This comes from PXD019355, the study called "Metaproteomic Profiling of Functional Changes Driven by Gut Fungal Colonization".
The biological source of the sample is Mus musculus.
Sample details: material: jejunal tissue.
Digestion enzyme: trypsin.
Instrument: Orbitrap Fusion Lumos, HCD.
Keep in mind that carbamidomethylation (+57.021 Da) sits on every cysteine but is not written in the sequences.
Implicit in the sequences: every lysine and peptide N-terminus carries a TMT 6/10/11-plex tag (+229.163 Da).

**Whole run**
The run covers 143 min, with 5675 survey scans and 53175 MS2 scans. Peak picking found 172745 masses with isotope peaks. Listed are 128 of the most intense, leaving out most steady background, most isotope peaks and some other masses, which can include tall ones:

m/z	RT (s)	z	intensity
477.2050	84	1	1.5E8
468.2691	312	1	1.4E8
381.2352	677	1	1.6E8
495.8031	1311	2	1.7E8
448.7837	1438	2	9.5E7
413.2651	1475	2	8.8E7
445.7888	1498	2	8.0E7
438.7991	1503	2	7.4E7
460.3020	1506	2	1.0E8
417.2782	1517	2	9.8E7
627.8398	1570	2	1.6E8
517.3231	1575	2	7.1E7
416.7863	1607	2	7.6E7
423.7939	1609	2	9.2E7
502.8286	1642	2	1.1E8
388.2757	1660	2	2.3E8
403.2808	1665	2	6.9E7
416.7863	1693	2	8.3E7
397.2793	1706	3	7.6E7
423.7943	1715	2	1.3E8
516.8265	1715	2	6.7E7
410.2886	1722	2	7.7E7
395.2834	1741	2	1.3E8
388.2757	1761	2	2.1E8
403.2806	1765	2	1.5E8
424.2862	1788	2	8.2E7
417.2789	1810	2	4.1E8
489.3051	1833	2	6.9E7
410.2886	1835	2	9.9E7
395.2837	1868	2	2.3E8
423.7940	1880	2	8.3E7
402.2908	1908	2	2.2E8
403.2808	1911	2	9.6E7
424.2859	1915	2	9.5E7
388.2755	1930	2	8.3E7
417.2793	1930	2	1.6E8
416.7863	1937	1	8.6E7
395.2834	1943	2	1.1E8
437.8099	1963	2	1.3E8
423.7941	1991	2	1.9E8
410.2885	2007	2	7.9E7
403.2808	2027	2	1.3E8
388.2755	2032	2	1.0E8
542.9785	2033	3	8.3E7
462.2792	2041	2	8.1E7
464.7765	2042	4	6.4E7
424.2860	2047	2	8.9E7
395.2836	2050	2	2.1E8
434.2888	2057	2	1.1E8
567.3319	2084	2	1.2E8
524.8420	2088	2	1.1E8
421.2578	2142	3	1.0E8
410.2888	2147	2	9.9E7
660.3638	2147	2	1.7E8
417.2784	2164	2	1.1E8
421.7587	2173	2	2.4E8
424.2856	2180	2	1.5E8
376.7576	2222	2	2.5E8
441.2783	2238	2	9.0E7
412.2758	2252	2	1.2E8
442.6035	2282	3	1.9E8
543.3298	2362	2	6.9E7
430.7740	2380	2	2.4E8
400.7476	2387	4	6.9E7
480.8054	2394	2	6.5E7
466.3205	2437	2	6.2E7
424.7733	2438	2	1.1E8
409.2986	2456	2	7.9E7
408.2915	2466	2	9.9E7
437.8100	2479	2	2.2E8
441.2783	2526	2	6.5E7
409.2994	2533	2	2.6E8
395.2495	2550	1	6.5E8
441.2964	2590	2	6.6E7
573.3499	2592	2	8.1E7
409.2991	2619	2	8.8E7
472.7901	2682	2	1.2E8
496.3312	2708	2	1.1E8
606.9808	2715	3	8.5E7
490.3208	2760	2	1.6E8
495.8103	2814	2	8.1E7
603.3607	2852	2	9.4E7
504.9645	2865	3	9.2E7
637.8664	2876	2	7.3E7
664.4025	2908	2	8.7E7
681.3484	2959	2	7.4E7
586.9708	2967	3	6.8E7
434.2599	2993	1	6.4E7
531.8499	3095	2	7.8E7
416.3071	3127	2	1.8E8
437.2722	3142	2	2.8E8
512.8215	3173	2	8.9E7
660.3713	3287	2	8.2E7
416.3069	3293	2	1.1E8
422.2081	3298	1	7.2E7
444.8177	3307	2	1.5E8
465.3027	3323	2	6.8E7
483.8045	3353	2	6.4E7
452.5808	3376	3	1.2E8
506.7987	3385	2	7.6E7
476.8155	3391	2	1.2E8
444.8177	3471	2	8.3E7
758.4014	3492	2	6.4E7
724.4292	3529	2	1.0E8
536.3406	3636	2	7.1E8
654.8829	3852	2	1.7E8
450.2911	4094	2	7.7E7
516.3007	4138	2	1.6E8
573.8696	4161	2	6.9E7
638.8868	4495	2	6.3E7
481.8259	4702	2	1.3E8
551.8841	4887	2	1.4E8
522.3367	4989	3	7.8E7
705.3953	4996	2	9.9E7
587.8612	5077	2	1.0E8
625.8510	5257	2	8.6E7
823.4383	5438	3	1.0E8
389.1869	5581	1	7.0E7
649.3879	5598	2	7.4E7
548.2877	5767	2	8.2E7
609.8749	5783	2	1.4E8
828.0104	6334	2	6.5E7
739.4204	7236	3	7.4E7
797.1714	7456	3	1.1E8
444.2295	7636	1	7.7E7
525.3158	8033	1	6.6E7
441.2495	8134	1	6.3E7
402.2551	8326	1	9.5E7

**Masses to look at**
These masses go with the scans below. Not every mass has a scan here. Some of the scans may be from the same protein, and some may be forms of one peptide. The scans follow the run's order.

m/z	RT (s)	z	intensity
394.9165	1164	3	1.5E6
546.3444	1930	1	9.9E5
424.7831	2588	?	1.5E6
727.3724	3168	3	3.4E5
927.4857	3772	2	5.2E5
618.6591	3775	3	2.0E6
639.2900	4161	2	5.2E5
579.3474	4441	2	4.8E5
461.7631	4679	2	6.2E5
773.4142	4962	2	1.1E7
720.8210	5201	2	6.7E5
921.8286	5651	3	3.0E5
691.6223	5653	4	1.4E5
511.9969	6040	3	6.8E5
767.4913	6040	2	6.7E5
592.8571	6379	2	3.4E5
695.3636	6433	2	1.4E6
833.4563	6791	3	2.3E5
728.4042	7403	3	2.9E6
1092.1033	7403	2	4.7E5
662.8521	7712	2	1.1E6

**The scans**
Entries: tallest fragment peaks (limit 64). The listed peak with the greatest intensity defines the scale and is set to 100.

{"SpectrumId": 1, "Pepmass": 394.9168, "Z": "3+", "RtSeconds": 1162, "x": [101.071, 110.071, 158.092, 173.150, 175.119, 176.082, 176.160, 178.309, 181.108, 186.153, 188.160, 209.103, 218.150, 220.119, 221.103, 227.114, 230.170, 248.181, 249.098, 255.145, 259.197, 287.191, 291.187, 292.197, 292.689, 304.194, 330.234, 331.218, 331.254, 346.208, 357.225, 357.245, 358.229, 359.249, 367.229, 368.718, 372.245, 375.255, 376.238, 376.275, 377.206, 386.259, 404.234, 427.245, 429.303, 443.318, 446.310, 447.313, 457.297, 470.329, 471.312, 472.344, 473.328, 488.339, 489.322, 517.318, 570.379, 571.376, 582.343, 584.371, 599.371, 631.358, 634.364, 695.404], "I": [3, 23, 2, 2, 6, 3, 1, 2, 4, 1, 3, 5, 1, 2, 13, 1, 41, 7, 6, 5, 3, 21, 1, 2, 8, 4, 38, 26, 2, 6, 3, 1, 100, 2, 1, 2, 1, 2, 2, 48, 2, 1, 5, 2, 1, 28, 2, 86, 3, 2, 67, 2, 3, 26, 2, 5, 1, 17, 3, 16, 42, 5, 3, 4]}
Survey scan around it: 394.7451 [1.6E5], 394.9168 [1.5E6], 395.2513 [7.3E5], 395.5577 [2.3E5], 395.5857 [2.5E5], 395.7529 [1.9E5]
Assigned peaks: 376.275 y1, 447.313 y2, 584.371 y3, 292.689 y3 2+, 287.191 b1, 358.229 b2, 471.312 b3, 599.371 b4, 368.718 b5 2+, 404.234 b6 2+, 359.249 y1-NH3, 429.303 y2-H2O, 695.404 y4-NH3, 582.343 b4-NH3, 259.197 a1, 330.234 a2, 443.318 a3, 571.376 a4, 181.108 internal HA-CO, 209.103 internal HA, 101.071 Imm-Q, 110.071 Imm-H, 230.170 intact tag
Proposed peptide: GALQHAK
Match confidence: 99%

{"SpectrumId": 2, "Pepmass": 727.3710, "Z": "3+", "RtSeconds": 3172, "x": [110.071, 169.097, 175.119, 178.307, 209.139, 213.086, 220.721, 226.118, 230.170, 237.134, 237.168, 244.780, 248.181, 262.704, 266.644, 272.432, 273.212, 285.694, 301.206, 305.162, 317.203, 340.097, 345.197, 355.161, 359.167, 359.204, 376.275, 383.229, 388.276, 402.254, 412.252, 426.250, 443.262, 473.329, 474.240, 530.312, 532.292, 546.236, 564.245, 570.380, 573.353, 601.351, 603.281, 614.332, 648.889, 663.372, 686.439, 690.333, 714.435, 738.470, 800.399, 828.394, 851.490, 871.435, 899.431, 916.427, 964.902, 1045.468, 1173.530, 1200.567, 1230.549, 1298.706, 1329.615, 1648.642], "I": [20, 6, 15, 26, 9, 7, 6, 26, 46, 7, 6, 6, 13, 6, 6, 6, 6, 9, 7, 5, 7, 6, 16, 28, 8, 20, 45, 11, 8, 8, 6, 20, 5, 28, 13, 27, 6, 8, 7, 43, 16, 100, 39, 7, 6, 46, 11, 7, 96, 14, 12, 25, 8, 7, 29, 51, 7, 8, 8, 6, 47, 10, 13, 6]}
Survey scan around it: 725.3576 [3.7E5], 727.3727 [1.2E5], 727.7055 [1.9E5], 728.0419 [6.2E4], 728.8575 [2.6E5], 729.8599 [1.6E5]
Assigned peaks: 175.119 y1, 690.333 y5, 916.427 y7, 1045.468 y8, 1173.530 y9, 1230.549 y10, 1329.615 y11, 301.206 b1, 402.254 b2, 530.312 b3, 601.351 b4, 714.435 b5, 851.490 b6, 426.250 b6 2+, 359.167 y3-NH3, 273.212 a1, 573.353 a4, 686.439 a5, 355.161 internal QEP, 110.071 Imm-H, 230.170 intact tag
Proposed peptide: ATQAIHVGQEPEQWNSR
Match confidence: 99%

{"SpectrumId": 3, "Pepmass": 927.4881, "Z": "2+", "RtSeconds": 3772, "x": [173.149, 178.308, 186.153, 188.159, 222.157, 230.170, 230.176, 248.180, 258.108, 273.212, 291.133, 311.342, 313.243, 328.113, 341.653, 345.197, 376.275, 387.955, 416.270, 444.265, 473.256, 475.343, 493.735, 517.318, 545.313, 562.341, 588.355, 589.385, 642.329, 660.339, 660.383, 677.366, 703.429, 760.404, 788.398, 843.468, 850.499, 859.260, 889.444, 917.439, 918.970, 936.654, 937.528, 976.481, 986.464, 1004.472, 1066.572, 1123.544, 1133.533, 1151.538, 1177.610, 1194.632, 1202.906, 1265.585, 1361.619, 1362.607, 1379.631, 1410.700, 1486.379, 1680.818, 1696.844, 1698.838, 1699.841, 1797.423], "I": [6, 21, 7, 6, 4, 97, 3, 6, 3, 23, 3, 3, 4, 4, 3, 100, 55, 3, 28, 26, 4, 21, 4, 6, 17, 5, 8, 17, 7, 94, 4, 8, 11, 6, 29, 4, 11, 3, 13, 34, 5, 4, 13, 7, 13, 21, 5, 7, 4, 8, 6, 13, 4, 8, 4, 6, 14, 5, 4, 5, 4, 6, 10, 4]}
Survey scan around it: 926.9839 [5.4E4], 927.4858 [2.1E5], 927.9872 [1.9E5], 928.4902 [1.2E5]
Assigned peaks: 376.275 y1, 475.343 y2, 589.385 y3, 703.429 y4, 850.499 y5, 937.528 y6, 1066.572 y7, 1194.632 y8, 1410.700 y10, 345.197 b1, 444.265 b2, 545.313 b3, 660.339 b4, 788.398 b5, 917.439 b6, 1004.472 b7, 1151.538 b8, 1265.585 b9, 1379.631 b10, 1177.610 y8-NH3, 642.329 b4-H2O, 986.464 b7-H2O, 1133.533 b8-H2O, 1361.619 b10-H2O, 1362.607 b10-NH3, 416.270 a2, 517.318 a3, 760.404 a5, 889.444 a6, 976.481 a7, 1123.544 a8, 918.970 precursor-NH3 2+, 258.108 internal QE, 230.170 intact tag
Proposed peptide: DVTDQESFNNVK
Match confidence: 99%

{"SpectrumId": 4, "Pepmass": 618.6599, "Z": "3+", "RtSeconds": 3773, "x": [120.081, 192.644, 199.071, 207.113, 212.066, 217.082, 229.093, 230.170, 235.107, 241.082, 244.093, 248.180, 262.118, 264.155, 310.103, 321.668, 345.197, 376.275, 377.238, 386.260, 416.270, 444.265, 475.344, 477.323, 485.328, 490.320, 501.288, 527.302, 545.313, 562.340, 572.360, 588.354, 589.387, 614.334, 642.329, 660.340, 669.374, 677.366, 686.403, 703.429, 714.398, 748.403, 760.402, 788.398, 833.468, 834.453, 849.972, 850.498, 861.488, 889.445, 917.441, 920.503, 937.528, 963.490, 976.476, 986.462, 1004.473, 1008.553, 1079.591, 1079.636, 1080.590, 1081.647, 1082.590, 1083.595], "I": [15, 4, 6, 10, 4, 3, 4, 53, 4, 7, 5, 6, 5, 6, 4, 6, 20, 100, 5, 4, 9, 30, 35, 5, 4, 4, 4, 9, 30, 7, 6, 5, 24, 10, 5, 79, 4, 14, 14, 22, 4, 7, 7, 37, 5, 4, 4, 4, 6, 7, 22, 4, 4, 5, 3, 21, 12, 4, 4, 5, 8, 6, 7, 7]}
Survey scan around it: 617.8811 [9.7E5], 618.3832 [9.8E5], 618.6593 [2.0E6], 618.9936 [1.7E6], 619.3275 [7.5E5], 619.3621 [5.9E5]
The same neutral mass as scan 3, at another charge and at about the same time. The peaks in common include that scan's b6, b7, y1, y2, y3, y4, y5 and y6.
Assigned peaks: 376.275 y1, 475.344 y2, 589.387 y3, 703.429 y4, 850.498 y5, 937.528 y6, 345.197 b1, 444.265 b2, 545.313 b3, 660.340 b4, 788.398 b5, 917.441 b6, 1004.473 b7, 572.360 y3-NH3, 686.403 y4-NH3, 833.468 y5-NH3, 920.503 y6-NH3, 527.302 b3-H2O, 642.329 b4-H2O, 986.462 b7-H2O, 416.270 a2, 760.402 a5, 889.445 a6, 976.476 a7, 199.071 internal TD-H2O, 207.113 internal SF-CO, 217.082 internal TD, 229.093 internal NN, 235.107 internal SF, 244.093 internal DQ, 262.118 internal FN, 120.081 Imm-F, 230.170 intact tag
Proposed peptide: DVTDQESFNNVK
Match confidence: 99%

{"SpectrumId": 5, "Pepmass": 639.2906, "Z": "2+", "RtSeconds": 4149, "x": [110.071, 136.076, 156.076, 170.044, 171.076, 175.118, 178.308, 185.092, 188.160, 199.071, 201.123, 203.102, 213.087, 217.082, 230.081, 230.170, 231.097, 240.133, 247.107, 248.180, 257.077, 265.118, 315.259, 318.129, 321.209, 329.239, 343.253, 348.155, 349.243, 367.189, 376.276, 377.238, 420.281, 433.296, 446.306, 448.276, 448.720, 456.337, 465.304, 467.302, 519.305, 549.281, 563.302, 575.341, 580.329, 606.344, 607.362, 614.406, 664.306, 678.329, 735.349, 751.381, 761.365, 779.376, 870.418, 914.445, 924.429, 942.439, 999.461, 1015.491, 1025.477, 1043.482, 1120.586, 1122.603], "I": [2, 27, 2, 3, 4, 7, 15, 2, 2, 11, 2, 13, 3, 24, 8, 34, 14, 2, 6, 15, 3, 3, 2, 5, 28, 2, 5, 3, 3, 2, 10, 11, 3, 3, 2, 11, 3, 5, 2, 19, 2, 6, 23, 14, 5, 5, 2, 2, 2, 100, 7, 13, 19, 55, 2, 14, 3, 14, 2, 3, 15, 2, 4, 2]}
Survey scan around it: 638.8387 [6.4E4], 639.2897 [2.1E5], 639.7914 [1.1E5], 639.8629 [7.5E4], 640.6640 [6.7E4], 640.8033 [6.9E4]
Assigned peaks: 377.238 b1, 448.276 b2, 563.302 b3, 678.329 b4, 779.376 b5, 942.439 b6, 1043.482 b7, 217.082 y2-H2O, 318.129 y3-H2O, 761.365 b5-H2O, 924.429 b6-H2O, 1025.477 b7-H2O, 349.243 a1, 420.281 a2, 751.381 a5, 914.445 a6, 1015.491 a7, 203.102 internal TE-CO, 213.087 internal TE-H2O, 231.097 internal TE, 247.107 internal TY-H2O, 265.118 internal TY, 136.076 Imm-Y, 230.170 intact tag
Proposed peptide: FADDTYTES
Match confidence: 99%

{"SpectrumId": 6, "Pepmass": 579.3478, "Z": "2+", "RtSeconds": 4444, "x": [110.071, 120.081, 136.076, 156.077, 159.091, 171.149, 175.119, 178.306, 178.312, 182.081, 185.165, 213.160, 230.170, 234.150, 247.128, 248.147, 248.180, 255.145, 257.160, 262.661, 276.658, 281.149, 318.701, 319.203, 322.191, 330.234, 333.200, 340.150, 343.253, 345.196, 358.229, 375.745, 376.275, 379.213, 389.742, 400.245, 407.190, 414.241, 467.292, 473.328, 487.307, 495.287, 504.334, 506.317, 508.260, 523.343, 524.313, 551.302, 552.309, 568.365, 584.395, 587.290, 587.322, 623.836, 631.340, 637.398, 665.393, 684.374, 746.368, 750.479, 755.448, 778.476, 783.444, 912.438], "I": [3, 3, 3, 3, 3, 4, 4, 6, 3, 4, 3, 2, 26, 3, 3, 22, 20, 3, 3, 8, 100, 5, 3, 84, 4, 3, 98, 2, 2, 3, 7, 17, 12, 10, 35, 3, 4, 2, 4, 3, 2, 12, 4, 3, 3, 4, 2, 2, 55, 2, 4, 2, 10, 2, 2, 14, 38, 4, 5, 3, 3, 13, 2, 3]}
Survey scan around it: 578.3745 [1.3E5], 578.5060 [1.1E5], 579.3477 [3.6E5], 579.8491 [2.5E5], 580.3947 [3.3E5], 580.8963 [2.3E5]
Assigned peaks: 182.081 y1, 281.149 y2, 358.229 b2, 495.287 b3, 552.309 b4, 276.658 b4 2+, 665.393 b5, 333.200 b5 2+, 778.476 b6, 389.742 b6 2+, 330.234 a2, 467.292 a3, 524.313 a4, 637.398 a5, 750.479 a6, 185.165 internal IV-CO, 213.160 internal IV, 110.071 Imm-H, 136.076 Imm-Y, 230.170 intact tag
Proposed peptide: GAHGIIVVY
Match confidence: 99%

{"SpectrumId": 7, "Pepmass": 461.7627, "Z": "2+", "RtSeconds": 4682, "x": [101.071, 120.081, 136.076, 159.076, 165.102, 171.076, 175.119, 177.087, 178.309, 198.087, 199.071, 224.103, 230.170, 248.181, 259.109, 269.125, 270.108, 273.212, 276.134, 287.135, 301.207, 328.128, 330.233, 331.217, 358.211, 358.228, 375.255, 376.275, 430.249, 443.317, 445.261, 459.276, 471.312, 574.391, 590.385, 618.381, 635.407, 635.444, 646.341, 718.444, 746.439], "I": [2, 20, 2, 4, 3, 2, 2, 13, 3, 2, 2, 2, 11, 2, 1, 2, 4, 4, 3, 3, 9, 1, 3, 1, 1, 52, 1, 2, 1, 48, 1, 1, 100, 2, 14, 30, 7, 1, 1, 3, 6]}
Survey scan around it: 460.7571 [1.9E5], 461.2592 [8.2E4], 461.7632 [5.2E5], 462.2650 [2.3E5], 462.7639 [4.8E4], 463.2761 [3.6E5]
Assigned peaks: 177.087 y2, 301.207 b1, 358.228 b2, 471.312 b3, 618.381 b4, 746.439 b5, 159.076 y2-H2O, 287.135 y3-H2O, 273.212 a1, 330.233 a2, 443.317 a3, 590.385 a4, 718.444 a5, 276.134 internal FQ, 101.071 Imm-Q, 120.081 Imm-F, 230.170 intact tag
Proposed peptide: AGIFQSA
Match confidence: 90%

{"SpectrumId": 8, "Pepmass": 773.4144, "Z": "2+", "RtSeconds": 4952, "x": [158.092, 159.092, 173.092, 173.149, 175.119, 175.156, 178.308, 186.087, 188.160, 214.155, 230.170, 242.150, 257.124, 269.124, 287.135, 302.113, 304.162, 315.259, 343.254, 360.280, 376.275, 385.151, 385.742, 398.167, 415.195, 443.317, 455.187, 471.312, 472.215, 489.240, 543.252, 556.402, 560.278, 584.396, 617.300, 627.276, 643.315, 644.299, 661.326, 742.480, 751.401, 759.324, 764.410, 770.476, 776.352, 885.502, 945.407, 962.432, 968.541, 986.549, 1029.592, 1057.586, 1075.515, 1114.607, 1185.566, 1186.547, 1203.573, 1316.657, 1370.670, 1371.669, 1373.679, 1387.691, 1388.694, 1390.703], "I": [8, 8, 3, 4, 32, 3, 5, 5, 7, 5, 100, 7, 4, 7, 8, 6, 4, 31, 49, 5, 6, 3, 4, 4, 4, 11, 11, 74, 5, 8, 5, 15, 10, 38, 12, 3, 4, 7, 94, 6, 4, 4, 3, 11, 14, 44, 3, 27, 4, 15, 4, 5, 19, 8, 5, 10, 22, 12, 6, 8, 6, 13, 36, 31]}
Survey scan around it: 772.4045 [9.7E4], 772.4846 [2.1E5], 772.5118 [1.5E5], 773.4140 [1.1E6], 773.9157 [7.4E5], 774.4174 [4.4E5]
Assigned peaks: 175.119 y1, 304.162 y2, 489.240 y4, 560.278 y5, 661.326 y6, 776.352 y7, 962.432 y8, 1075.515 y9, 1203.573 y10, 343.254 b1, 471.312 b2, 584.396 b3, 770.476 b4, 885.502 b5, 986.549 b6, 1057.586 b7, 1114.607 b8, 158.092 y1-NH3, 287.135 y2-NH3, 415.195 y3-NH3, 472.215 y4-NH3, 543.252 y5-NH3, 643.315 y6-H2O, 644.299 y6-NH3, 759.324 y7-NH3, 945.407 y8-NH3, 1185.566 y10-H2O, 1186.547 y10-NH3, 968.541 b6-H2O, 315.259 a1, 443.317 a2, 556.402 a3, 742.480 a4, 1029.592 a7, 764.410 precursor-H2O 2+, 173.092 internal TA, 186.087 internal GQ, 214.155 internal QI-CO, 242.150 internal QI, 257.124 internal AGQ, 302.113 internal WD, 159.092 Imm-W, 230.170 intact tag
Proposed peptide: LQIWDTAGQER
Match confidence: 70%
Competing matches: LQLWDTAGQER (prob. 30%)

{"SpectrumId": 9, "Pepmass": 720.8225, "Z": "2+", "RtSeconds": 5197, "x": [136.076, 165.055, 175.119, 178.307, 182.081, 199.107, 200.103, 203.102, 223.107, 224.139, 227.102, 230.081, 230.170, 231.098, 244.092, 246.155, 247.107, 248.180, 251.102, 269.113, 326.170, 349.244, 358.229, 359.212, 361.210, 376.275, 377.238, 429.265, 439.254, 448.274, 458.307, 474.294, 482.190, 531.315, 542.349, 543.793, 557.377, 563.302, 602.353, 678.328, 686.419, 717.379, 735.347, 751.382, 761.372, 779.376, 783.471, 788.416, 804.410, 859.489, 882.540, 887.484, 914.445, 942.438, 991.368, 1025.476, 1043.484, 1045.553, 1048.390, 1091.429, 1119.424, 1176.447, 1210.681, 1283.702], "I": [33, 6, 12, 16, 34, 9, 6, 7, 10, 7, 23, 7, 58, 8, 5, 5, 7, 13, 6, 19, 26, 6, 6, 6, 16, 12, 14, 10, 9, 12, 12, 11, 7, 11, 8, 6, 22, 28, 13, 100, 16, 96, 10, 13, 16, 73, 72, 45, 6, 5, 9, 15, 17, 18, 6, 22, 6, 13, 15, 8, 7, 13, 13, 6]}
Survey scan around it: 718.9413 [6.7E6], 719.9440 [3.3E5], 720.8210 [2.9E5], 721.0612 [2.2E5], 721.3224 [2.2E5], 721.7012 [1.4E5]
Against scan 5, the neutral mass is about 163.06 Da heavier. The peaks in common include scan 5's b1, b2, b3, b4, b5, b6 and b7.
Assigned peaks: 182.081 y1, 269.113 y2, 377.238 b1, 448.274 b2, 563.302 b3, 678.328 b4, 779.376 b5, 942.438 b6, 1043.484 b7, 251.102 y2-H2O, 761.372 b5-H2O, 1025.476 b7-H2O, 349.244 a1, 751.382 a5, 914.445 a6, 136.076 Imm-Y, 230.170 intact tag
Proposed peptide: FADDTYTESY
Match confidence: 99%

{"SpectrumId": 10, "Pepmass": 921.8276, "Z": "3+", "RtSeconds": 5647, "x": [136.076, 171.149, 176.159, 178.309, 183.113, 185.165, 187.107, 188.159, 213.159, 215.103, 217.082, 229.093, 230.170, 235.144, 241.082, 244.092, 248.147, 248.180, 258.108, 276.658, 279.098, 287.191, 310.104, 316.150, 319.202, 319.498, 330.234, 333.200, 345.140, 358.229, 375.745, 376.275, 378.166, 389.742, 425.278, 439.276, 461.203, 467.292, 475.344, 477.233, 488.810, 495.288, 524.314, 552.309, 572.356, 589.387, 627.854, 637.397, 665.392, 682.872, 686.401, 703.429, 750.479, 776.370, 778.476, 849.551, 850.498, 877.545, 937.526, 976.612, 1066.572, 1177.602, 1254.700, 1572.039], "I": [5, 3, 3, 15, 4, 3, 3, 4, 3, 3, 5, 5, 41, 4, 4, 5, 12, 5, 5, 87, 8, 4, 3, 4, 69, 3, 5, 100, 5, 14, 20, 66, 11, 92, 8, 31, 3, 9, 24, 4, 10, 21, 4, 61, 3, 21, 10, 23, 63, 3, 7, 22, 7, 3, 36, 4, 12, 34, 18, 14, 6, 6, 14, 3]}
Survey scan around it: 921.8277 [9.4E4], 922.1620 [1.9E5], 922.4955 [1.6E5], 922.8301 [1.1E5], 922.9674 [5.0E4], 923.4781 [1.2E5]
Against scan 3, this peptide measures about 909.50 Da heavier. Recurring here: scan 3's y1, y2, y3, y4, y5, y6 and y7. Moved by the same mass: scan 3's b1 to 1254.700 (b10 here).
Assigned peaks: 376.275 y1, 475.344 y2, 589.387 y3, 703.429 y4, 850.498 y5, 937.526 y6, 1066.572 y7, 287.191 b1, 358.229 b2, 495.288 b3, 248.147 b3 2+, 552.309 b4, 276.658 b4 2+, 665.392 b5, 333.200 b5 2+, 778.476 b6, 389.742 b6 2+, 877.545 b7, 439.276 b7 2+, 976.612 b8, 488.810 b8 2+, 1254.700 b10, 627.854 b10 2+, 572.356 y3-NH3, 686.401 y4-NH3, 1177.602 y8-NH3, 330.234 a2, 467.292 a3, 524.314 a4, 637.397 a5, 750.479 a6, 849.551 a7, 185.165 internal IV-CO, 187.107 internal DV-CO, 213.159 internal IV, 215.103 internal DV, 217.082 internal TD, 229.093 internal NN, 244.092 internal DQ, 258.108 internal QE, 279.098 internal YD, 316.150 internal DVT, 345.140 internal TDQ, 378.166 internal VYD, 477.233 internal VVYD, 136.076 Imm-Y, 230.170 intact tag
Proposed peptide: GAHGIIVVYDVTDQESFNNVK
Match confidence: 99%

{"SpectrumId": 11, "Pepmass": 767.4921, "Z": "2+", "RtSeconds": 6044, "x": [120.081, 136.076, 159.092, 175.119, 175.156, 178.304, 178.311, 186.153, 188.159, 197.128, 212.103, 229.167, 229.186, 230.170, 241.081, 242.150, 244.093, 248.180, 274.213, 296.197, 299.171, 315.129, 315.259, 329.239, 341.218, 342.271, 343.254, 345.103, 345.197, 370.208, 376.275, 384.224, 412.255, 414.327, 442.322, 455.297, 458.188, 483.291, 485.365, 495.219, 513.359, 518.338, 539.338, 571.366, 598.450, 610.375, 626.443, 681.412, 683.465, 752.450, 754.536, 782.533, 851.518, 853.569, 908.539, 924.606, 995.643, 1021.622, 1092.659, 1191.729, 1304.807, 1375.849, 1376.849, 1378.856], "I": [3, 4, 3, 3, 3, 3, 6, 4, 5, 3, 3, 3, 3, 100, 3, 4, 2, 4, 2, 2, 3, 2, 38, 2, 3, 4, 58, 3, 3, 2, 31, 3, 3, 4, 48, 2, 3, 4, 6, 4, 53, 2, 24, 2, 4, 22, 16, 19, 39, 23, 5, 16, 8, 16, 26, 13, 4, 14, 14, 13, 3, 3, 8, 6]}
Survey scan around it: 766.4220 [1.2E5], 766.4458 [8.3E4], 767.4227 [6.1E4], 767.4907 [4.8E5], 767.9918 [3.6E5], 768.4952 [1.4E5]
Assigned peaks: 376.275 y1, 539.338 y2, 610.375 y3, 681.412 y4, 752.450 y5, 851.518 y6, 908.539 y7, 1021.622 y8, 1092.659 y9, 1191.729 y10, 343.254 b1, 442.322 b2, 513.359 b3, 626.443 b4, 683.465 b5, 782.533 b6, 853.569 b7, 924.606 b8, 995.643 b9, 315.259 a1, 414.327 a2, 485.365 a3, 598.450 a4, 754.536 a6, 242.150 internal ALG, 299.171 internal GVAA, 341.218 internal VALG, 136.076 Imm-Y, 230.170 intact tag
Proposed peptide: IVALGVAAAYK
Match confidence: 99%

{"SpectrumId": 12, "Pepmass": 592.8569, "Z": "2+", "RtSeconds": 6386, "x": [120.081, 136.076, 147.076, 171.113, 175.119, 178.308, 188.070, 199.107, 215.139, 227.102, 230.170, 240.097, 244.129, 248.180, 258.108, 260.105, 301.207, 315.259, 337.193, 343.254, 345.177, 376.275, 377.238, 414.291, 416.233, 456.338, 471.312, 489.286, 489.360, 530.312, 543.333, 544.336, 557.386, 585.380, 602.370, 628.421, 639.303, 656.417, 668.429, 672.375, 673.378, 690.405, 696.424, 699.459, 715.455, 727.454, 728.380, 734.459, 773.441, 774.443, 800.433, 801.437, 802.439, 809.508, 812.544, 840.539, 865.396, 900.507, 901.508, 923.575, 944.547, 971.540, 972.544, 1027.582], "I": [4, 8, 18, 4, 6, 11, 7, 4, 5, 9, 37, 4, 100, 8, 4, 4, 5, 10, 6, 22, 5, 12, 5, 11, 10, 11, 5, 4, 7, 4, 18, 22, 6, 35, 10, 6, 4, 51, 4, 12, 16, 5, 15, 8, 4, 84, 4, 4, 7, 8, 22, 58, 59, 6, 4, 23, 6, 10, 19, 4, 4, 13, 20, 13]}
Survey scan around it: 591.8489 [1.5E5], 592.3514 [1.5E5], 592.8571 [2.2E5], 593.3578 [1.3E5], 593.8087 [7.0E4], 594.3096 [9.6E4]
Assigned peaks: 147.076 y1, 244.129 y2, 345.177 y3, 343.254 b1, 456.338 b2, 585.380 b3, 656.417 b4, 727.454 b5, 840.539 b6, 227.102 y2-NH3, 923.575 b7-H2O, 315.259 a1, 557.386 a3, 628.421 a4, 699.459 a5, 812.544 a6, 171.113 internal TP-CO, 199.107 internal TP, 215.139 internal IT, 230.170 intact tag
Proposed peptide: LLEAAITPQ
Match confidence: 99%

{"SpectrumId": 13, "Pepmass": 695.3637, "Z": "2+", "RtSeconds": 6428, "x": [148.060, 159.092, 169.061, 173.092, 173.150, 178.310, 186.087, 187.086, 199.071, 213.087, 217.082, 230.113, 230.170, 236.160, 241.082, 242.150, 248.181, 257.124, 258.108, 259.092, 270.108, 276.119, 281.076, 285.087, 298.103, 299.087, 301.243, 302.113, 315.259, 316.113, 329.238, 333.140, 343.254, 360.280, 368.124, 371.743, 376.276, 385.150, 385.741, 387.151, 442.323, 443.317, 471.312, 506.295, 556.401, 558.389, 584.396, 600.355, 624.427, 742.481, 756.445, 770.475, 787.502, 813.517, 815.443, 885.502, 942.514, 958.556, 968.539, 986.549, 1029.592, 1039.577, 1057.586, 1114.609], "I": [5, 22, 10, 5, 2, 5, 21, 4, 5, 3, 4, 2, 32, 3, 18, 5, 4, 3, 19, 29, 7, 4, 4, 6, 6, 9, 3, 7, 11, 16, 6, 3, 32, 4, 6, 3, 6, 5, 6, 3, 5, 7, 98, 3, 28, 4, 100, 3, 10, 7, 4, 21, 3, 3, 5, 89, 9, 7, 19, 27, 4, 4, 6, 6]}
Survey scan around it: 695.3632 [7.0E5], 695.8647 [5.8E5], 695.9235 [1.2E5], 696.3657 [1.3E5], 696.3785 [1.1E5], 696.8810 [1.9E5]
Assigned peaks: 148.060 y1, 276.119 y2, 333.140 y3, 343.254 b1, 471.312 b2, 584.396 b3, 770.475 b4, 885.502 b5, 986.549 b6, 1057.586 b7, 1114.609 b8, 258.108 y2-H2O, 259.092 y2-NH3, 316.113 y3-NH3, 387.151 y4-NH3, 968.539 b6-H2O, 1039.577 b7-H2O, 315.259 a1, 443.317 a2, 556.401 a3, 742.481 a4, 958.556 a6, 1029.592 a7, 173.092 internal TA, 186.087 internal GQ, 199.071 internal DT-H2O, 217.082 internal DT, 230.113 internal TAG, 242.150 internal QI, 257.124 internal AGQ, 302.113 internal WD, 159.092 Imm-W, 230.170 intact tag
Proposed peptide: LQIWDTAGQE
Match confidence: 85%
Competing matches: LQLWDTAGQE (prob. 10%)

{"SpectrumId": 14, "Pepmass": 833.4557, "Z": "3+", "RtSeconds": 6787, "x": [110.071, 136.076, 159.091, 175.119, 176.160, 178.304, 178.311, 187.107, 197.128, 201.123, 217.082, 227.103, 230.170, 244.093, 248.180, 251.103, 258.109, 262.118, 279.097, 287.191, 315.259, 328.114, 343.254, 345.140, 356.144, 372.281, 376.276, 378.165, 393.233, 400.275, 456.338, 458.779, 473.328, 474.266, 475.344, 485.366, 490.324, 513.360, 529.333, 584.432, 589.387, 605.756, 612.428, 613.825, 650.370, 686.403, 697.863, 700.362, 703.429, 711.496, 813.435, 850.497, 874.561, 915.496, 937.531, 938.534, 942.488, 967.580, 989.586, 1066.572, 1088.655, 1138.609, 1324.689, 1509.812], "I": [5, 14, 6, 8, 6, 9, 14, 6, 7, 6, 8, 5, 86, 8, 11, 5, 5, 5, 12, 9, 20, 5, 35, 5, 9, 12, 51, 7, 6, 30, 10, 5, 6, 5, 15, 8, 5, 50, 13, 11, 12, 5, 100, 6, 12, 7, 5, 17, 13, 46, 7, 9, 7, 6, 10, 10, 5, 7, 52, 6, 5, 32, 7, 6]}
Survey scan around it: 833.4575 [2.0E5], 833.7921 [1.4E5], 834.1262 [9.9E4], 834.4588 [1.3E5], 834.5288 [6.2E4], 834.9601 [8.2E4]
Compared with scan 10, this peptide measures about 265.12 Da lighter. Recurring here: that scan's b1, y1, y2, y3, y4, y5, y6 and y7. Moved by the same mass: that scan's b5 to 400.275 (b2 here), b6 to 513.360 (b3 here), b7 to 612.428 (b4 here), b8 to 711.496 (b5 here), b10 to 989.586 (b7 here).
Assigned peaks: 376.276 y1, 475.344 y2, 589.387 y3, 703.429 y4, 850.497 y5, 937.531 y6, 1066.572 y7, 700.362 y16 3+, 287.191 b1, 400.275 b2, 513.360 b3, 612.428 b4, 711.496 b5, 874.561 b6, 989.586 b7, 1088.655 b8, 686.403 y4-NH3, 372.281 a2, 485.366 a3, 584.432 a4, 201.123 internal VT, 217.082 internal TD, 244.093 internal DQ, 251.103 internal YD-CO, 258.109 internal QE, 262.118 internal FN, 279.097 internal YD, 345.140 internal TDQ, 378.165 internal VYD, 136.076 Imm-Y, 230.170 intact tag, 938.534 y6 M+1
Proposed peptide: GIIVVYDVTDQESFNNVK
Match confidence: 99%

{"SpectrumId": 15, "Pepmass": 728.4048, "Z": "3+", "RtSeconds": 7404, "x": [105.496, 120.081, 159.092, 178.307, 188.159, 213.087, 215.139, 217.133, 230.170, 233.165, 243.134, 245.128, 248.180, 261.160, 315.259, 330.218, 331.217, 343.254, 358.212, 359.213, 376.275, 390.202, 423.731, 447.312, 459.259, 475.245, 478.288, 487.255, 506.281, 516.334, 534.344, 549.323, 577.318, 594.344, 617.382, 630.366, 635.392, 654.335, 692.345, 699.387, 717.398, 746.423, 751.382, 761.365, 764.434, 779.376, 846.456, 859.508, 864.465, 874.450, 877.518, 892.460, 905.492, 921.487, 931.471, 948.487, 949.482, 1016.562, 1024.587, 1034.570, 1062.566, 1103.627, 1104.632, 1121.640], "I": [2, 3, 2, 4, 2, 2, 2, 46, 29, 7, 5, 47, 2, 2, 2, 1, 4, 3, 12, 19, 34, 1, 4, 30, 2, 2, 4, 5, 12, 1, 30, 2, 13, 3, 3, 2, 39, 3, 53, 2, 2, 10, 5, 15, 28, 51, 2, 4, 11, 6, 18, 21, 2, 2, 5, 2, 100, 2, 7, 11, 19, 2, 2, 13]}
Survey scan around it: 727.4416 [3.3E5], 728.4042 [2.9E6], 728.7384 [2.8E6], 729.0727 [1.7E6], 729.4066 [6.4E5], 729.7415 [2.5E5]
Assigned peaks: 376.275 y1, 447.312 y2, 534.344 y3, 635.392 y4, 764.434 y5, 877.518 y6, 1024.587 y7, 1121.640 y8, 359.213 b1, 506.281 b2, 577.318 b3, 692.345 b4, 779.376 b5, 892.460 b6, 949.482 b7, 1062.566 b8, 516.334 y3-H2O, 617.382 y4-H2O, 859.508 y6-H2O, 1103.627 y8-H2O, 761.365 b5-H2O, 874.450 b6-H2O, 931.471 b7-H2O, 331.217 a1, 478.288 a2, 549.323 a3, 751.382 a5, 864.465 a6, 921.487 a7, 1034.570 a8, 215.139 internal LE-CO, 217.133 internal PF-CO, 233.165 internal FL-CO, 243.134 internal LE, 245.128 internal PF, 261.160 internal FL, 358.212 internal IPF, 390.202 internal FLE, 487.255 internal PFLE, 120.081 Imm-F, 230.170 intact tag, 1104.632 y8-H2O M+1
Proposed peptide: EFADSLGIPFLETSAK
Match confidence: 99%
Likely also present: EALSSWLQDGVDGFQFR [z=3] - 630.366 b4, 654.335 y5, 717.398 b5, 1016.562 b7

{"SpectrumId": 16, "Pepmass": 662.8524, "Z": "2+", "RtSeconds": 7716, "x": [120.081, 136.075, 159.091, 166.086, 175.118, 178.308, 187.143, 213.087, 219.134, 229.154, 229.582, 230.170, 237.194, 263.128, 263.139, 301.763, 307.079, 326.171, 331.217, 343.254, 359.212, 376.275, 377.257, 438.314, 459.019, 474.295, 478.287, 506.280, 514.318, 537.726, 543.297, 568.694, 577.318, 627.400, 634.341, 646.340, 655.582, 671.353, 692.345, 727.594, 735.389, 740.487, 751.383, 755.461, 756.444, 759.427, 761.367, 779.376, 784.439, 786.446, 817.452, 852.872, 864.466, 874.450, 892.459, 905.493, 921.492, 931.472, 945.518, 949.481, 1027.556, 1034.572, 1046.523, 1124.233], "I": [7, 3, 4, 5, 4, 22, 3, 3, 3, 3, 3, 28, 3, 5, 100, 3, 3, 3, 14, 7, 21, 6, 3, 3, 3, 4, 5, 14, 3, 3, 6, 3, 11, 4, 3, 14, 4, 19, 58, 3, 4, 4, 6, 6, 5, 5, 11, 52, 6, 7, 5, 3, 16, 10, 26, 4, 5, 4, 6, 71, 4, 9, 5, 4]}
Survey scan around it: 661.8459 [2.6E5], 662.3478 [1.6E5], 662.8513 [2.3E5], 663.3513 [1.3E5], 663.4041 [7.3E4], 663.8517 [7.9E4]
Against scan 15, the neutral mass is about 858.50 Da lighter. The peaks in common include that scan's b1, b2, b3, b4, b5, b6 and b7. Shifted by that mass: that scan's y7 to 166.086 (y1 here), y8 to 263.139 (y2 here).
Assigned peaks: 166.086 y1, 263.139 y2, 359.212 b1, 506.280 b2, 577.318 b3, 692.345 b4, 779.376 b5, 892.459 b6, 949.481 b7, 761.367 b5-H2O, 874.450 b6-H2O, 931.472 b7-H2O, 331.217 a1, 478.287 a2, 751.383 a5, 864.466 a6, 921.492 a7, 120.081 Imm-F, 230.170 intact tag
Proposed peptide: EFADSLGIPF
Match confidence: 99%

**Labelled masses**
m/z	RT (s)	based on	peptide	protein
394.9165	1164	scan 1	GALQHAK	Cth
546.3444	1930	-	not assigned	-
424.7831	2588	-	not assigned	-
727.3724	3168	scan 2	ATQAIHVGQEPEQWNSR	Cth
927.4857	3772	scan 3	DVTDQESFNNVK	Rab1a
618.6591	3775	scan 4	DVTDQESFNNVK	Rab1a
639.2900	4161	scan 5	FADDTYTES	Rab1a (or a close relative)
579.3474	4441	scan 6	GAHGIIVVY	Rab1a (or a close relative)
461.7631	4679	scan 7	AGIFQSA	Cox6c
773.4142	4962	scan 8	LQIWDTAGQER (I or L uncertain)	Rab1a (or a close relative)
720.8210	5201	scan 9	FADDTYTESY	Rab1a (or a close relative)
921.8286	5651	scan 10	GAHGIIVVYDVTDQESFNNVK	Rab1a
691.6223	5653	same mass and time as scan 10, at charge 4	GAHGIIVVYDVTDQESFNNVK	Rab1a
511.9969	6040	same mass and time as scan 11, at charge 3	IVALGVAAAYK	Cox6c
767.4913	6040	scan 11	IVALGVAAAYK	Cox6c
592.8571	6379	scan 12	LLEAAITPQ	Cth
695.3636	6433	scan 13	LQIWDTAGQE	Rab1a (or a close relative)
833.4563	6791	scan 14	GIIVVYDVTDQESFNNVK	Rab1a
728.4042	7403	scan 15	EFADSLGIPFLETSAK	Rab1a
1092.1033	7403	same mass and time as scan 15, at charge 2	EFADSLGIPFLETSAK	Rab1a
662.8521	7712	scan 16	EFADSLGIPF	Rab1a

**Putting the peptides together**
- Scans 1, 2 and 12: 3 peptides of Cystathionine gamma-lyase (Cth, Q8VCN5). These scans cover residues 18-34, 141-149 and 319-325 of its 398 residues.
- Scans 3, 4, 5, 6, 8, 9, 10, 13, 14, 15 and 16: 10 peptides of Ras-related protein Rab-1A (Rab1a, P62821). These scans cover residues 31-40, 62-72, 83-103 and 141-156 of its 205 residues. 5 of the peptides could also come from a close relative.
- Scans 7 and 11: 2 peptides of Cytochrome c oxidase subunit 6C (Cox6c, Q9CPQ1). These scans cover residues 29-39 and 69-75 of its 76 residues.